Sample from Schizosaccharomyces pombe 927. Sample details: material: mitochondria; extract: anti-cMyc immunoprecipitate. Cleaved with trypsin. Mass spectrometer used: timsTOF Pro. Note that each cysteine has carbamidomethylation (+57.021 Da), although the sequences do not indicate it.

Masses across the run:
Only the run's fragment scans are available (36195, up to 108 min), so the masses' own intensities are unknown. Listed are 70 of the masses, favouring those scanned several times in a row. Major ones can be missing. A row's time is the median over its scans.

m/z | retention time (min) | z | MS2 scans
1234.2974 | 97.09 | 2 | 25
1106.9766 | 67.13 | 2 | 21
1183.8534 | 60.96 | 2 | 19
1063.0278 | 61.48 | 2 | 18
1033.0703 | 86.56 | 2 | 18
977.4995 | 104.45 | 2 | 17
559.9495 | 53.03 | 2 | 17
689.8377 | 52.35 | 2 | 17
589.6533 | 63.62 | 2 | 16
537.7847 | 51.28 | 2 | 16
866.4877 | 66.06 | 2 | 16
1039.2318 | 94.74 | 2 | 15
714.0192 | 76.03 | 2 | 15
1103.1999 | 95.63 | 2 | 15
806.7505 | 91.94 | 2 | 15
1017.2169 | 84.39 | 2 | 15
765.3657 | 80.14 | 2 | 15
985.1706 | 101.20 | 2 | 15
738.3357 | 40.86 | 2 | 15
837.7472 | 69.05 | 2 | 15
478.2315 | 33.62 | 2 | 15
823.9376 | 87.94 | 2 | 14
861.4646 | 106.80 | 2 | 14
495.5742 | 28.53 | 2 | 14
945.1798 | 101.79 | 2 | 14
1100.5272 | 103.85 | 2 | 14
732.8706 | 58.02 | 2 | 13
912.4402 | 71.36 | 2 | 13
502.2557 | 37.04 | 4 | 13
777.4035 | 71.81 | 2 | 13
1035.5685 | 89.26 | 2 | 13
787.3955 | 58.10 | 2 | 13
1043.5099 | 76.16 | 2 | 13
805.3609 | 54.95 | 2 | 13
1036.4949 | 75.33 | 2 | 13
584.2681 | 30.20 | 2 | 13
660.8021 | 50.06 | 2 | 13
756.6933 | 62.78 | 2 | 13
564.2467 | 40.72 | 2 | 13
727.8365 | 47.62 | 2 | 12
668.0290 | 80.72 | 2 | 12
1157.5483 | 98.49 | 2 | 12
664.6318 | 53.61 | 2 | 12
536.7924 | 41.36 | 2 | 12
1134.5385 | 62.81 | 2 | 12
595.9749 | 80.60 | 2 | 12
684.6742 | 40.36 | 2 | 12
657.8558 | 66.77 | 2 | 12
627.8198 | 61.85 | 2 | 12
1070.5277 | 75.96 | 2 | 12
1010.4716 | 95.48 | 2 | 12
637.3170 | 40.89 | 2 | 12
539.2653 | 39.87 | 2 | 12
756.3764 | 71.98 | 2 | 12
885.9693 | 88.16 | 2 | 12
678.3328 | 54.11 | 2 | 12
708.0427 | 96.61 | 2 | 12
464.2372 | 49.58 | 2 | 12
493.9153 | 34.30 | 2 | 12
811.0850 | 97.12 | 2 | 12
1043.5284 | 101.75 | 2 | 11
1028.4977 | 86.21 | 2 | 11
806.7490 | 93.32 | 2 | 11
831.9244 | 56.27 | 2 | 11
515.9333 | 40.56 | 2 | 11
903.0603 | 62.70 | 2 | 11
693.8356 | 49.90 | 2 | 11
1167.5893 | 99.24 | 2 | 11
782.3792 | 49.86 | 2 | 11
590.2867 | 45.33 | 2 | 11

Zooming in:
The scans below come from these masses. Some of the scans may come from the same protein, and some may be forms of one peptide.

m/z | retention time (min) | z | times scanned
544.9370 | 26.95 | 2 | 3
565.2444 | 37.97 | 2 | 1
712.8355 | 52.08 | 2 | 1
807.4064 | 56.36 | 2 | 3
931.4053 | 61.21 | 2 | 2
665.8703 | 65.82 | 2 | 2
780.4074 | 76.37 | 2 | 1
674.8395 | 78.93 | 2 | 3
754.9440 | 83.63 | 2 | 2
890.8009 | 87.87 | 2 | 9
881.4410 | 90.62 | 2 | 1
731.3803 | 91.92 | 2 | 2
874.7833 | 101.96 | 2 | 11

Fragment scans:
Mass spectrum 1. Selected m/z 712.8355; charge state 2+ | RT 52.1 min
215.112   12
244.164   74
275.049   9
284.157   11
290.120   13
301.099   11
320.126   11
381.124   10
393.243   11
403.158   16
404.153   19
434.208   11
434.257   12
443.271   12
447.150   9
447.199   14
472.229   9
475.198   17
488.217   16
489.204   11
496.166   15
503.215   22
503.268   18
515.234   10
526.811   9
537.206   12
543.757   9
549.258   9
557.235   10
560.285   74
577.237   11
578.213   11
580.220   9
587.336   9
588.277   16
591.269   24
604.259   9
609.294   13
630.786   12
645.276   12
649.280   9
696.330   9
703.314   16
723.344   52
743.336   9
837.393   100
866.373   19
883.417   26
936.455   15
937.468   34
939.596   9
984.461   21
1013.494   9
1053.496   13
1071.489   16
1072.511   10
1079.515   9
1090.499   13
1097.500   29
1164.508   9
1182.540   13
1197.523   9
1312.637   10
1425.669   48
ID: LGGTCVNYGCVPK
Assignment confidence: confident, 99%
Runners-up: n/a
Source protein: Glutathione reductase (pgr1, P78965)
Fragment assignments:
215.112   12 (n/a)
244.164   74 (y2)
275.049   9 (n/a)
284.157   11 (n/a)
290.120   13 (n/a)
301.099   11 (n/a)
320.126   11 (n/a)
381.124   10 (n/a)
393.243   11 (n/a)
403.158   16 (n/a)
404.153   19 (n/a)
434.208   11 (n/a)
434.257   12 (n/a)
443.271   12 (n/a)
447.150   9 (n/a)
447.199   14 (n/a)
472.229   9 (n/a)
475.198   17 (int TCVN)
488.217   16 (n/a)
489.204   11 (b5)
496.166   15 (n/a)
503.215   22 (n/a)
503.268   18 (y4)
515.234   10 (n/a)
526.811   9 (n/a)
537.206   12 (int CVNY)
543.757   9 (n/a)
549.258   9 (n/a)
557.235   10 (n/a)
560.285   74 (y5)
577.237   11 (n/a)
578.213   11 (n/a)
580.220   9 (n/a)
587.336   9 (n/a)
588.277   16 (b6)
591.269   24 (n/a)
604.259   9 (n/a)
609.294   13 (n/a)
630.786   12 (n/a)
645.276   12 (n/a)
649.280   9 (n/a)
696.330   9 (n/a)
703.314   16 (n/a)
723.344   52 (y6)
743.336   9 (n/a)
837.393   100 (y7)
866.373   19 (n/a)
883.417   26 (n/a)
936.455   15 (y8)
937.468   34 (n/a)
939.596   9 (n/a)
984.461   21 (n/a)
1013.494   9 (n/a)
1053.496   13 (n/a)
1071.489   16 (n/a)
1072.511   10 (n/a)
1079.515   9 (n/a)
1090.499   13 (n/a)
1097.500   29 (n/a)
1164.508   9 (n/a)
1182.540   13 (n/a)
1197.523   9 (y10)
1312.637   10 (n/a)
1425.669   48 (n/a)

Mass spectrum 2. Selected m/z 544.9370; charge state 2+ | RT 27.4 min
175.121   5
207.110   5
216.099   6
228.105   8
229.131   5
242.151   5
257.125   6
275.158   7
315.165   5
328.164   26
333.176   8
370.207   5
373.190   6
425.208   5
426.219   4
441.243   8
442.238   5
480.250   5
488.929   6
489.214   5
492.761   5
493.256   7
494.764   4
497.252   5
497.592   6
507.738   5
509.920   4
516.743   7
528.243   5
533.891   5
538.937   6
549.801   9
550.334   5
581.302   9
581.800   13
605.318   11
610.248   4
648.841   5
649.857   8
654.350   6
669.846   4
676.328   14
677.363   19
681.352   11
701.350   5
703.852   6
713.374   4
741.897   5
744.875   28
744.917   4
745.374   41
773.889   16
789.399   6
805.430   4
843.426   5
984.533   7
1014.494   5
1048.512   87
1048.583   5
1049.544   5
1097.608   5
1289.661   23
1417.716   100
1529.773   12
ID: no peptide assigned

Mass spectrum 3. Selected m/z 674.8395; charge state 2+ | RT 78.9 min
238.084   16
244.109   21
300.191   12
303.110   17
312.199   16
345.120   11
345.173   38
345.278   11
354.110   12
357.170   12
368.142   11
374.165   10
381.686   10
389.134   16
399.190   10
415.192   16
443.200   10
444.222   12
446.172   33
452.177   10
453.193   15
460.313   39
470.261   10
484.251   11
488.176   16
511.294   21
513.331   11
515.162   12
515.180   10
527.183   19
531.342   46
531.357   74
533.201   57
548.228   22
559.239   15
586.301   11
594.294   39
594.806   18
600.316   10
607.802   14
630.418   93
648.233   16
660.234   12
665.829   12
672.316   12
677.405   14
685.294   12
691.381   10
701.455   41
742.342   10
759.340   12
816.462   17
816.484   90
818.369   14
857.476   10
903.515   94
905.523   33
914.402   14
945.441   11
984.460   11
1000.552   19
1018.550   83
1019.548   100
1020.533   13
ID: SGWDSDAVALLSK
Assignment confidence: confident, 99%
Runners-up: n/a
Source protein: Large ribosomal subunit protein mL38 (mrpl35, O14341)
Fragment assignments:
238.084   16 (n/a)
244.109   21 (int GW)
300.191   12 (n/a)
303.110   17 (n/a)
312.199   16 (n/a)
345.120   11 (n/a)
345.173   38 (n/a)
345.278   11 (n/a)
354.110   12 (n/a)
357.170   12 (n/a)
368.142   11 (n/a)
374.165   10 (n/a)
381.686   10 (n/a)
389.134   16 (int DSDA)
399.190   10 (n/a)
415.192   16 (n/a)
443.200   10 (n/a)
444.222   12 (n/a)
446.172   33 (b4)
452.177   10 (n/a)
453.193   15 (n/a)
460.313   39 (y4)
470.261   10 (n/a)
484.251   11 (n/a)
488.176   16 (n/a)
511.294   21 (n/a)
513.331   11 (y5-H2O)
515.162   12 (n/a)
515.180   10 (b5-H2O)
527.183   19 (n/a)
531.342   46 (n/a)
531.357   74 (y5)
533.201   57 (b5)
548.228   22 (n/a)
559.239   15 (n/a)
586.301   11 (n/a)
594.294   39 (y11-NH3++)
594.806   18 (n/a)
600.316   10 (n/a)
607.802   14 (n/a)
630.418   93 (y6)
648.233   16 (b6)
660.234   12 (n/a)
665.829   12 (parent-H2O++)
672.316   12 (n/a)
677.405   14 (n/a)
685.294   12 (n/a)
691.381   10 (n/a)
701.455   41 (y7)
742.342   10 (n/a)
759.340   12 (n/a)
816.462   17 (n/a)
816.484   90 (y8)
818.369   14 (n/a)
857.476   10 (n/a)
903.515   94 (y9)
905.523   33 (n/a)
914.402   14 (n/a)
945.441   11 (n/a)
984.460   11 (b10-H2O)
1000.552   19 (n/a)
1018.550   83 (y10)
1019.548   100 (y10 13C)
1020.533   13 (n/a)

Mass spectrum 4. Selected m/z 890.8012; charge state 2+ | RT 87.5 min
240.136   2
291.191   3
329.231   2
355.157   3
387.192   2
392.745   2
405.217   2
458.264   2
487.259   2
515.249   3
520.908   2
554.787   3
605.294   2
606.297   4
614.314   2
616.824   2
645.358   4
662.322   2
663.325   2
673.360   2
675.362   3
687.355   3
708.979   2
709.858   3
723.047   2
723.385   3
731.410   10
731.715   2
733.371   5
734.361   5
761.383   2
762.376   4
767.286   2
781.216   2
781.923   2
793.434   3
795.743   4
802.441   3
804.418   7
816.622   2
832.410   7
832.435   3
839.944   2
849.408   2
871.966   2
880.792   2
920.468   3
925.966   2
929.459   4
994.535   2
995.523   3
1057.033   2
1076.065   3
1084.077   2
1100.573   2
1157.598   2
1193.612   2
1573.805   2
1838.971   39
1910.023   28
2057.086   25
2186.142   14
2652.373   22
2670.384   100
ID: none found

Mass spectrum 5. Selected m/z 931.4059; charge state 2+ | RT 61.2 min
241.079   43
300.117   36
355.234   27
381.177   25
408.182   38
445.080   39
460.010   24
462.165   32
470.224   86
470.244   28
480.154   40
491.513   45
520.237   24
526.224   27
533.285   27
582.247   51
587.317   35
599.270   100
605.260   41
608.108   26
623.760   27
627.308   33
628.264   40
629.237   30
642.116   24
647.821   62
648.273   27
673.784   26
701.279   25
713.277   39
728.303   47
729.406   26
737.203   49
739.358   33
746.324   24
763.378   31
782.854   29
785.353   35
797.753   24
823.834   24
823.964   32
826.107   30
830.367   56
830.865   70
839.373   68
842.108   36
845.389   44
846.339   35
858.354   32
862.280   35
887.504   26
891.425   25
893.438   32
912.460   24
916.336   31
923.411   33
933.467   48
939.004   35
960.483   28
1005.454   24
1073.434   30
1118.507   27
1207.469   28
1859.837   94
ID: DSPVAEEEDGAEDELTR
Assignment confidence: probable, 90%
Runners-up: n/a
Source protein: Probable eukaryotic translation initiation factor 5 (tif5, Q09689)
Fragment assignments:
241.079   43 (n/a)
300.117   36 (b3)
355.234   27 (n/a)
381.177   25 (b4-H2O)
408.182   38 (n/a)
445.080   39 (n/a)
460.010   24 (n/a)
462.165   32 (n/a)
470.224   86 (b5)
470.244   28 (n/a)
480.154   40 (n/a)
491.513   45 (n/a)
520.237   24 (n/a)
526.224   27 (n/a)
533.285   27 (n/a)
582.247   51 (n/a)
587.317   35 (n/a)
599.270   100 (b6)
605.260   41 (n/a)
608.108   26 (n/a)
623.760   27 (y11-NH3++)
627.308   33 (n/a)
628.264   40 (n/a)
629.237   30 (n/a)
642.116   24 (n/a)
647.821   62 (n/a)
648.273   27 (n/a)
673.784   26 (n/a)
701.279   25 (n/a)
713.277   39 (n/a)
728.303   47 (b7)
729.406   26 (n/a)
737.203   49 (n/a)
739.358   33 (n/a)
746.324   24 (n/a)
763.378   31 (n/a)
782.854   29 (n/a)
785.353   35 (n/a)
797.753   24 (n/a)
823.834   24 (n/a)
823.964   32 (n/a)
826.107   30 (n/a)
830.367   56 (y15++)
830.865   70 (y15++ 13C)
839.373   68 (n/a)
842.108   36 (n/a)
845.389   44 (n/a)
846.339   35 (n/a)
858.354   32 (n/a)
862.280   35 (n/a)
887.504   26 (n/a)
891.425   25 (n/a)
893.438   32 (n/a)
912.460   24 (n/a)
916.336   31 (n/a)
923.411   33 (n/a)
933.467   48 (n/a)
939.004   35 (n/a)
960.483   28 (n/a)
1005.454   24 (y9)
1073.434   30 (n/a)
1118.507   27 (n/a)
1207.469   28 (n/a)
1859.837   94 (n/a)

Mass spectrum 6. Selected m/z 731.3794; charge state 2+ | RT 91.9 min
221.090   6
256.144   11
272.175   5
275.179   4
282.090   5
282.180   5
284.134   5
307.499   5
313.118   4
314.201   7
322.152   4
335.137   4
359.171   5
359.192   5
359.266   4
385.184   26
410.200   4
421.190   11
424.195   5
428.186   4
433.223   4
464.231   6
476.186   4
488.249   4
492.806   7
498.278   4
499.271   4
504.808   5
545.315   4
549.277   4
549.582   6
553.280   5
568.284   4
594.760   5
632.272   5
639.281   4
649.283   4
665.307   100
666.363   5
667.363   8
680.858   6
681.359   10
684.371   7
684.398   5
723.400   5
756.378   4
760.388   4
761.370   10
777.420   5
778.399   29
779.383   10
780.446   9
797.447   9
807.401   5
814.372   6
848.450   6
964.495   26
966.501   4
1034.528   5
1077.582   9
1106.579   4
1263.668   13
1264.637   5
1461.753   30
ID: TPWLSVLPFNCK
Assignment confidence: confident, 99%
Runners-up: n/a
Source protein: Large ribosomal subunit protein mL38 (mrpl35, O14341)
Fragment assignments:
221.090   6 (n/a)
256.144   11 (n/a)
272.175   5 (n/a)
275.179   4 (n/a)
282.090   5 (n/a)
282.180   5 (n/a)
284.134   5 (n/a)
307.499   5 (n/a)
313.118   4 (n/a)
314.201   7 (n/a)
322.152   4 (n/a)
335.137   4 (n/a)
359.171   5 (int PFN)
359.192   5 (n/a)
359.266   4 (n/a)
385.184   26 (b3)
410.200   4 (n/a)
421.190   11 (y3)
424.195   5 (n/a)
428.186   4 (n/a)
433.223   4 (n/a)
464.231   6 (n/a)
476.186   4 (n/a)
488.249   4 (n/a)
492.806   7 (n/a)
498.278   4 (b4)
499.271   4 (n/a)
504.808   5 (n/a)
545.315   4 (n/a)
549.277   4 (n/a)
549.582   6 (n/a)
553.280   5 (n/a)
568.284   4 (n/a)
594.760   5 (n/a)
632.272   5 (n/a)
639.281   4 (n/a)
649.283   4 (n/a)
665.307   100 (y5)
666.363   5 (b6-H2O)
667.363   8 (n/a)
680.858   6 (y11++)
681.359   10 (n/a)
684.371   7 (b6)
684.398   5 (n/a)
723.400   5 (n/a)
756.378   4 (n/a)
760.388   4 (n/a)
761.370   10 (y6-NH3)
777.420   5 (n/a)
778.399   29 (y6)
779.383   10 (n/a)
780.446   9 (n/a)
797.447   9 (b7)
807.401   5 (n/a)
814.372   6 (n/a)
848.450   6 (n/a)
964.495   26 (y8)
966.501   4 (n/a)
1034.528   5 (n/a)
1077.582   9 (y9)
1106.579   4 (n/a)
1263.668   13 (y10)
1264.637   5 (n/a)
1461.753   30 (parent)

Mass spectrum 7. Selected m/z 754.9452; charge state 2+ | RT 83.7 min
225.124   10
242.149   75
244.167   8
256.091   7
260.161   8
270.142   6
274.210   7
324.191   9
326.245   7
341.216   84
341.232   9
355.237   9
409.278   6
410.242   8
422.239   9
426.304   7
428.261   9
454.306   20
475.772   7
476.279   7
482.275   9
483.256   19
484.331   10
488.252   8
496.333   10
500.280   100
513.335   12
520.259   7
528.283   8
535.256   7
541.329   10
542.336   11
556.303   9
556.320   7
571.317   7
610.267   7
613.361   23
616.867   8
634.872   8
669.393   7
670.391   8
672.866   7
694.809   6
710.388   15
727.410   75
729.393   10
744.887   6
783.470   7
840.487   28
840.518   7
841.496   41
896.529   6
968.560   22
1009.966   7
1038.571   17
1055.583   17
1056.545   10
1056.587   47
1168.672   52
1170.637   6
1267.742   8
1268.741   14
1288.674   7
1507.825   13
ID: LQVLSQINLPEVR
Assignment confidence: confident, 99%
Runners-up: n/a
Source protein: Large ribosomal subunit protein mL38 (mrpl35, O14341)
Fragment assignments:
225.124   10 (b2-NH3)
242.149   75 (b2)
244.167   8 (n/a)
256.091   7 (n/a)
260.161   8 (n/a)
270.142   6 (n/a)
274.210   7 (n/a)
324.191   9 (b3-NH3)
326.245   7 (n/a)
341.216   84 (b3)
341.232   9 (n/a)
355.237   9 (n/a)
409.278   6 (n/a)
410.242   8 (n/a)
422.239   9 (n/a)
426.304   7 (a4)
428.261   9 (n/a)
454.306   20 (b4)
475.772   7 (y8-H2O++)
476.279   7 (n/a)
482.275   9 (y4-H2O)
483.256   19 (y4-NH3)
484.331   10 (n/a)
488.252   8 (n/a)
496.333   10 (n/a)
500.280   100 (y4)
513.335   12 (n/a)
520.259   7 (n/a)
528.283   8 (n/a)
535.256   7 (n/a)
541.329   10 (b5)
542.336   11 (n/a)
556.303   9 (n/a)
556.320   7 (n/a)
571.317   7 (n/a)
610.267   7 (n/a)
613.361   23 (y5)
616.867   8 (n/a)
634.872   8 (n/a)
669.393   7 (b6)
670.391   8 (n/a)
672.866   7 (n/a)
694.809   6 (n/a)
710.388   15 (y6-NH3)
727.410   75 (y6)
729.393   10 (n/a)
744.887   6 (n/a)
783.470   7 (n/a)
840.487   28 (y7)
840.518   7 (n/a)
841.496   41 (n/a)
896.529   6 (b8)
968.560   22 (y8)
1009.966   7 (n/a)
1038.571   17 (y9-NH3)
1055.583   17 (y9)
1056.545   10 (n/a)
1056.587   47 (n/a)
1168.672   52 (y10)
1170.637   6 (n/a)
1267.742   8 (y11)
1268.741   14 (n/a)
1288.674   7 (n/a)
1507.825   13 (n/a)

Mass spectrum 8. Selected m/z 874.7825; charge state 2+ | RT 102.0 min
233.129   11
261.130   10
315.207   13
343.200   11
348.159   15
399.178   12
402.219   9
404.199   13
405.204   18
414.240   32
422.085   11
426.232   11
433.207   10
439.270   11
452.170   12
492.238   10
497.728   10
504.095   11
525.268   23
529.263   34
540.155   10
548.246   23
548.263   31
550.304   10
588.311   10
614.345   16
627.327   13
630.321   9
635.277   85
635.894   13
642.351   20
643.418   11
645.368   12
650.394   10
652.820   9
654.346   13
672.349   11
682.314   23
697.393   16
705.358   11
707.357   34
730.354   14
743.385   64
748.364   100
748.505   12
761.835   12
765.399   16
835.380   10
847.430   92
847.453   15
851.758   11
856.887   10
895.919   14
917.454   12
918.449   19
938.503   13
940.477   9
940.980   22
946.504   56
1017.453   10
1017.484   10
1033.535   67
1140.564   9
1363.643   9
ID: unidentified

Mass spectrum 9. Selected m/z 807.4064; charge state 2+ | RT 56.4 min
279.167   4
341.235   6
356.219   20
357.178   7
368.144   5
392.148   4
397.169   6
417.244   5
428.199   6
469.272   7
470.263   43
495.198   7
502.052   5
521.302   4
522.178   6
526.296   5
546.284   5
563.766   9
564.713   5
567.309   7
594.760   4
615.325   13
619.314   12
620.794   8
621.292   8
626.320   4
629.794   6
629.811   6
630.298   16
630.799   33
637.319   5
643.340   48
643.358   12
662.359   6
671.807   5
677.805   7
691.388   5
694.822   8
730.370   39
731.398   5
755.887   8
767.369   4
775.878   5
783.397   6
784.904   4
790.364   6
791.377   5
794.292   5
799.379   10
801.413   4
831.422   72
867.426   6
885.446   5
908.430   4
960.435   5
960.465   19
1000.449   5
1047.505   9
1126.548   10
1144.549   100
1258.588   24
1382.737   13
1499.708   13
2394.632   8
ID: LLENPSETSPEIER
Assignment confidence: confident, 99%
Runners-up: n/a
Source protein: Large ribosomal subunit protein mL38 (mrpl35, O14341)
Fragment assignments:
279.167   4 (n/a)
341.235   6 (n/a)
356.219   20 (b3)
357.178   7 (int LEN)
368.144   5 (n/a)
392.148   4 (n/a)
397.169   6 (n/a)
417.244   5 (y3)
428.199   6 (n/a)
469.272   7 (n/a)
470.263   43 (b4)
495.198   7 (n/a)
502.052   5 (n/a)
521.302   4 (n/a)
522.178   6 (n/a)
526.296   5 (n/a)
546.284   5 (y4)
563.766   9 (y10-H2O++)
564.713   5 (n/a)
567.309   7 (b5)
594.760   4 (n/a)
615.325   13 (n/a)
619.314   12 (n/a)
620.794   8 (y11-H2O++)
621.292   8 (y11-NH3++)
626.320   4 (y5-NH3)
629.794   6 (y11++)
629.811   6 (n/a)
630.298   16 (n/a)
630.799   33 (n/a)
637.319   5 (b6-NH3)
643.340   48 (y5)
643.358   12 (n/a)
662.359   6 (n/a)
671.807   5 (n/a)
677.805   7 (n/a)
691.388   5 (n/a)
694.822   8 (n/a)
730.370   39 (y6)
731.398   5 (n/a)
755.887   8 (n/a)
767.369   4 (n/a)
775.878   5 (n/a)
783.397   6 (b7)
784.904   4 (n/a)
790.364   6 (n/a)
791.377   5 (n/a)
794.292   5 (n/a)
799.379   10 (n/a)
801.413   4 (n/a)
831.422   72 (y7)
867.426   6 (b8-NH3)
885.446   5 (n/a)
908.430   4 (n/a)
960.435   5 (n/a)
960.465   19 (y8)
1000.449   5 (n/a)
1047.505   9 (y9)
1126.548   10 (y10-H2O)
1144.549   100 (y10)
1258.588   24 (y11)
1382.737   13 (n/a)
1499.708   13 (n/a)
2394.632   8 (n/a)

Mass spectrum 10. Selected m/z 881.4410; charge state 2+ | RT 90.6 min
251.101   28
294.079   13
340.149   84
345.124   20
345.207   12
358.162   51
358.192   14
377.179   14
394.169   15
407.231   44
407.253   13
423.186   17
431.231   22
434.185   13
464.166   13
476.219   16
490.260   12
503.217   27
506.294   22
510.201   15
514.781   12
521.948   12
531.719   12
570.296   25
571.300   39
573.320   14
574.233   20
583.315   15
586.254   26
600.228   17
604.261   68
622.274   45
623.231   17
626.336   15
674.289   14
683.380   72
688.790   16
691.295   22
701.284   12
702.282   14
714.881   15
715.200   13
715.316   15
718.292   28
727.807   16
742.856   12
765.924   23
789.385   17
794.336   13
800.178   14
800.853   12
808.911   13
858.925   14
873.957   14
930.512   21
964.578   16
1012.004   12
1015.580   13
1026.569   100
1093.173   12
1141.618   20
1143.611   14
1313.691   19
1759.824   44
ID: EIDYTNPVFLYM(+15.99)LK
Assignment confidence: probable, 90%
Runners-up: n/a
Source protein: Large ribosomal subunit protein mL38 (mrpl35, O14341)
Fragment assignments:
251.101   28 (n/a)
294.079   13 (n/a)
340.149   84 (b3-H2O)
345.124   20 (n/a)
345.207   12 (n/a)
358.162   51 (b3)
358.192   14 (n/a)
377.179   14 (n/a)
394.169   15 (n/a)
407.231   44 (y3)
407.253   13 (n/a)
423.186   17 (n/a)
431.231   22 (n/a)
434.185   13 (n/a)
464.166   13 (n/a)
476.219   16 (n/a)
490.260   12 (n/a)
503.217   27 (b4-H2O)
506.294   22 (y4-CH4SO)
510.201   15 (n/a)
514.781   12 (n/a)
521.948   12 (n/a)
531.719   12 (n/a)
570.296   25 (y4)
571.300   39 (n/a)
573.320   14 (n/a)
574.233   20 (n/a)
583.315   15 (n/a)
586.254   26 (n/a)
600.228   17 (n/a)
604.261   68 (b5-H2O)
622.274   45 (b5)
623.231   17 (n/a)
626.336   15 (n/a)
674.289   14 (n/a)
683.380   72 (y5)
688.790   16 (n/a)
691.295   22 (n/a)
701.284   12 (n/a)
702.282   14 (n/a)
714.881   15 (n/a)
715.200   13 (n/a)
715.316   15 (n/a)
718.292   28 (n/a)
727.807   16 (n/a)
742.856   12 (n/a)
765.924   23 (n/a)
789.385   17 (n/a)
794.336   13 (n/a)
800.178   14 (n/a)
800.853   12 (n/a)
808.911   13 (n/a)
858.925   14 (n/a)
873.957   14 (n/a)
930.512   21 (n/a)
964.578   16 (n/a)
1012.004   12 (n/a)
1015.580   13 (n/a)
1026.569   100 (y8)
1093.173   12 (n/a)
1141.618   20 (n/a)
1143.611   14 (n/a)
1313.691   19 (n/a)
1759.824   44 (n/a)

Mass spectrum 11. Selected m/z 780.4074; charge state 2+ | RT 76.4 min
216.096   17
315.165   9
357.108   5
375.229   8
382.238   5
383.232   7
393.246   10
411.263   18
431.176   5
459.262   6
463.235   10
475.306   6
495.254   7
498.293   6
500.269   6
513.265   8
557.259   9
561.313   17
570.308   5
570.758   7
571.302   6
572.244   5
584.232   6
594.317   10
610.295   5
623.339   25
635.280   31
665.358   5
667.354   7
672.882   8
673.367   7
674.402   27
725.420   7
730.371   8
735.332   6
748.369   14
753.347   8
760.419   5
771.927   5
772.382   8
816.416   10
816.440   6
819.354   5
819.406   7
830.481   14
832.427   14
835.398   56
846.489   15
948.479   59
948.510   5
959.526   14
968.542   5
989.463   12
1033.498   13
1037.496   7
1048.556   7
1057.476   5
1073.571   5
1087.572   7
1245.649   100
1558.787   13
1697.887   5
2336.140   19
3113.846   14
ID: TNVPTVLSLGDVCGK
Assignment confidence: confident, 99%
Runners-up: n/a
Source protein: Glutathione reductase (pgr1, P78965)
Fragment assignments:
216.096   17 (b2)
315.165   9 (b3)
357.108   5 (n/a)
375.229   8 (n/a)
382.238   5 (n/a)
383.232   7 (n/a)
393.246   10 (n/a)
411.263   18 (int PTVL)
431.176   5 (n/a)
459.262   6 (n/a)
463.235   10 (y4)
475.306   6 (n/a)
495.254   7 (b5-H2O)
498.293   6 (int PTVLS)
500.269   6 (n/a)
513.265   8 (b5)
557.259   9 (n/a)
561.313   17 (n/a)
570.308   5 (n/a)
570.758   7 (n/a)
571.302   6 (n/a)
572.244   5 (n/a)
584.232   6 (n/a)
594.317   10 (b6-H2O)
610.295   5 (n/a)
623.339   25 (n/a)
635.280   31 (y6)
665.358   5 (n/a)
667.354   7 (n/a)
672.882   8 (n/a)
673.367   7 (n/a)
674.402   27 (n/a)
725.420   7 (b7)
730.371   8 (n/a)
735.332   6 (n/a)
748.369   14 (y7)
753.347   8 (n/a)
760.419   5 (n/a)
771.927   5 (n/a)
772.382   8 (n/a)
816.416   10 (n/a)
816.440   6 (n/a)
819.354   5 (n/a)
819.406   7 (n/a)
830.481   14 (n/a)
832.427   14 (n/a)
835.398   56 (y8)
846.489   15 (n/a)
948.479   59 (y9)
948.510   5 (n/a)
959.526   14 (n/a)
968.542   5 (n/a)
989.463   12 (n/a)
1033.498   13 (n/a)
1037.496   7 (n/a)
1048.556   7 (n/a)
1057.476   5 (n/a)
1073.571   5 (n/a)
1087.572   7 (n/a)
1245.649   100 (y12)
1558.787   13 (n/a)
1697.887   5 (n/a)
2336.140   19 (n/a)
3113.846   14 (n/a)

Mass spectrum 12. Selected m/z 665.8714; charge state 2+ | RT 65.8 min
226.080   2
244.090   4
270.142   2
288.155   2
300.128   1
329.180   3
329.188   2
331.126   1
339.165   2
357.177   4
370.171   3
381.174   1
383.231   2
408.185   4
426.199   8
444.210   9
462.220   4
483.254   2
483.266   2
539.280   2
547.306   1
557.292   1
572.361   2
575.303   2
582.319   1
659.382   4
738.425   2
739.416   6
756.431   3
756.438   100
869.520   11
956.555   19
ID: SSSISIPSNALVR
Assignment confidence: probable, 90%
Runners-up: n/a
Source protein: Large ribosomal subunit protein mL38 (mrpl35, O14341)
Fragment assignments:
226.080   2 (n/a)
244.090   4 (b3-H2O)
270.142   2 (n/a)
288.155   2 (int SSI)
300.128   1 (n/a)
329.180   3 (n/a)
329.188   2 (n/a)
331.126   1 (n/a)
339.165   2 (n/a)
357.177   4 (b4-H2O)
370.171   3 (int PSNA)
381.174   1 (n/a)
383.231   2 (n/a)
408.185   4 (n/a)
426.199   8 (n/a)
444.210   9 (b5-H2O)
462.220   4 (b5)
483.254   2 (int PSNAL)
483.266   2 (n/a)
539.280   2 (n/a)
547.306   1 (a6)
557.292   1 (b6-H2O)
572.361   2 (y5)
575.303   2 (b6)
582.319   1 (n/a)
659.382   4 (y6)
738.425   2 (y7-H2O)
739.416   6 (y7-NH3)
756.431   3 (n/a)
756.438   100 (y7)
869.520   11 (y8)
956.555   19 (y9)

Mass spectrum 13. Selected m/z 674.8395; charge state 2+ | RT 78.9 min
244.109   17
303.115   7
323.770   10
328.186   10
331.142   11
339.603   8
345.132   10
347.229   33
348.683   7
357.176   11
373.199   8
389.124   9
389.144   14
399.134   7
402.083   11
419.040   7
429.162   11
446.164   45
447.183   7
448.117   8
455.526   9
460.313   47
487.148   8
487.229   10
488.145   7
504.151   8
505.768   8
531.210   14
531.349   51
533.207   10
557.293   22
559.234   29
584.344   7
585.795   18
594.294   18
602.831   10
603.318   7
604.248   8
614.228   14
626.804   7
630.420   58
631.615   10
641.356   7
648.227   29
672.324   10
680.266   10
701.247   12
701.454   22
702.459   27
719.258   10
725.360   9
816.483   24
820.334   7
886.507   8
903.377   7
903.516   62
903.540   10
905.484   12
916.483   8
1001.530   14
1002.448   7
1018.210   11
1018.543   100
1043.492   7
The same precursor as scan 3 and at about the same time. The peaks in common include scan 3's b6, y4, y5, y6, y7, y8, y9 and y10.
ID: SGWDSDAVALLSK
Assignment confidence: confident, 99%
Runners-up: n/a
Source protein: Large ribosomal subunit protein mL38 (mrpl35, O14341)
Fragment assignments:
244.109   17 (int GW)
303.115   7 (n/a)
323.770   10 (n/a)
328.186   10 (n/a)
331.142   11 (b3)
339.603   8 (n/a)
345.132   10 (n/a)
347.229   33 (y3)
348.683   7 (n/a)
357.176   11 (int DAVA)
373.199   8 (n/a)
389.124   9 (n/a)
389.144   14 (int WDS)
399.134   7 (n/a)
402.083   11 (n/a)
419.040   7 (n/a)
429.162   11 (n/a)
446.164   45 (b4)
447.183   7 (n/a)
448.117   8 (n/a)
455.526   9 (n/a)
460.313   47 (y4)
487.148   8 (n/a)
487.229   10 (n/a)
488.145   7 (n/a)
504.151   8 (n/a)
505.768   8 (n/a)
531.210   14 (n/a)
531.349   51 (y5)
533.207   10 (b5)
557.293   22 (n/a)
559.234   29 (n/a)
584.344   7 (n/a)
585.795   18 (n/a)
594.294   18 (y11-NH3++)
602.831   10 (n/a)
603.318   7 (n/a)
604.248   8 (n/a)
614.228   14 (n/a)
626.804   7 (n/a)
630.420   58 (y6)
631.615   10 (n/a)
641.356   7 (n/a)
648.227   29 (b6)
672.324   10 (n/a)
680.266   10 (n/a)
701.247   12 (b7-H2O)
701.454   22 (y7)
702.459   27 (n/a)
719.258   10 (b7)
725.360   9 (n/a)
816.483   24 (y8)
820.334   7 (n/a)
886.507   8 (n/a)
903.377   7 (n/a)
903.516   62 (y9)
903.540   10 (n/a)
905.484   12 (n/a)
916.483   8 (n/a)
1001.530   14 (n/a)
1002.448   7 (b10)
1018.210   11 (n/a)
1018.543   100 (y10)
1043.492   7 (n/a)

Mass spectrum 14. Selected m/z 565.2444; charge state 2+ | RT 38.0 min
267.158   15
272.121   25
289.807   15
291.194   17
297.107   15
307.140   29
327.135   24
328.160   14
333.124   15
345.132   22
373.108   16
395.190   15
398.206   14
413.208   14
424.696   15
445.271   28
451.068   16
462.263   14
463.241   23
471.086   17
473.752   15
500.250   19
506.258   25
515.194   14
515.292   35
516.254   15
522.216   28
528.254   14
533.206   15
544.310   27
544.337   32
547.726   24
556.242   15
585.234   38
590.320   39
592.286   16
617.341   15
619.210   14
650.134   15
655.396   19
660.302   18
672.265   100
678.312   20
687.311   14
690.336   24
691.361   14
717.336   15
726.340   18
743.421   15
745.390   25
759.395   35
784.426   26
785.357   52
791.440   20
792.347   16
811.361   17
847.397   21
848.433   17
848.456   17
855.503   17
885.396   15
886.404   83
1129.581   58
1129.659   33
ID: DQTISYDCK
Assignment confidence: confident, 99%
Runners-up: n/a
Source protein: Probable eukaryotic translation initiation factor 5 (tif5, Q09689)
Fragment assignments:
267.158   15 (n/a)
272.121   25 (n/a)
289.807   15 (n/a)
291.194   17 (n/a)
297.107   15 (n/a)
307.140   29 (y2)
327.135   24 (b3-H2O)
328.160   14 (n/a)
333.124   15 (n/a)
345.132   22 (n/a)
373.108   16 (n/a)
395.190   15 (n/a)
398.206   14 (n/a)
413.208   14 (n/a)
424.696   15 (n/a)
445.271   28 (n/a)
451.068   16 (n/a)
462.263   14 (n/a)
463.241   23 (n/a)
471.086   17 (n/a)
473.752   15 (n/a)
500.250   19 (n/a)
506.258   25 (n/a)
515.194   14 (n/a)
515.292   35 (n/a)
516.254   15 (n/a)
522.216   28 (n/a)
528.254   14 (n/a)
533.206   15 (n/a)
544.310   27 (n/a)
544.337   32 (n/a)
547.726   24 (n/a)
556.242   15 (parent-H2O++)
585.234   38 (y4)
590.320   39 (n/a)
592.286   16 (n/a)
617.341   15 (n/a)
619.210   14 (n/a)
650.134   15 (n/a)
655.396   19 (n/a)
660.302   18 (n/a)
672.265   100 (y5)
678.312   20 (n/a)
687.311   14 (n/a)
690.336   24 (n/a)
691.361   14 (n/a)
717.336   15 (n/a)
726.340   18 (n/a)
743.421   15 (n/a)
745.390   25 (n/a)
759.395   35 (n/a)
784.426   26 (n/a)
785.357   52 (y6)
791.440   20 (n/a)
792.347   16 (n/a)
811.361   17 (n/a)
847.397   21 (n/a)
848.433   17 (n/a)
848.456   17 (n/a)
855.503   17 (n/a)
885.396   15 (n/a)
886.404   83 (y7)
1129.581   58 (n/a)
1129.659   33 (n/a)

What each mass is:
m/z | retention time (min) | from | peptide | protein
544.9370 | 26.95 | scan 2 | unlabelled | -
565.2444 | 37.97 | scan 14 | DQTISYDCK | tif5
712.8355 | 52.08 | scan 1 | LGGTCVNYGCVPK | pgr1
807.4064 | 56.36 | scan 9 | LLENPSETSPEIER | mrpl35
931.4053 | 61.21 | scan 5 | DSPVAEEEDGAEDELTR | tif5
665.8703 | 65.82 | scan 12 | SSSISIPSNALVR | mrpl35
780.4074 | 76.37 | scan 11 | TNVPTVLSLGDVCGK | pgr1
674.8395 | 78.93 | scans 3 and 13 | SGWDSDAVALLSK | mrpl35
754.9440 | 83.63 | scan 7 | LQVLSQINLPEVR | mrpl35
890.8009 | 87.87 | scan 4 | unlabelled | -
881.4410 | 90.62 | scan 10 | EIDYTNPVFLYM(+15.99)LK | mrpl35
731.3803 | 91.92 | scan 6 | TPWLSVLPFNCK | mrpl35
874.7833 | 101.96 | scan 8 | unlabelled | -

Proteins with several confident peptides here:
- Scans 1 and 11: 2 peptides of Glutathione reductase (pgr1, P78965). These scans cover residues 42-54 and 305-319 of its 464 residues.
- Scans 3, 6, 7, 9, 10, 12 and 13: 6 peptides of Large ribosomal subunit protein mL38 (mrpl35, O14341). These scans cover residues 51-77, 84-97, 158-169, 243-255 and 279-291 of its 308 residues.
- Scans 5 and 14: 2 peptides of Probable eukaryotic translation initiation factor 5 (tif5, Q09689). These scans cover residues 116-124 and 158-174 of its 395 residues.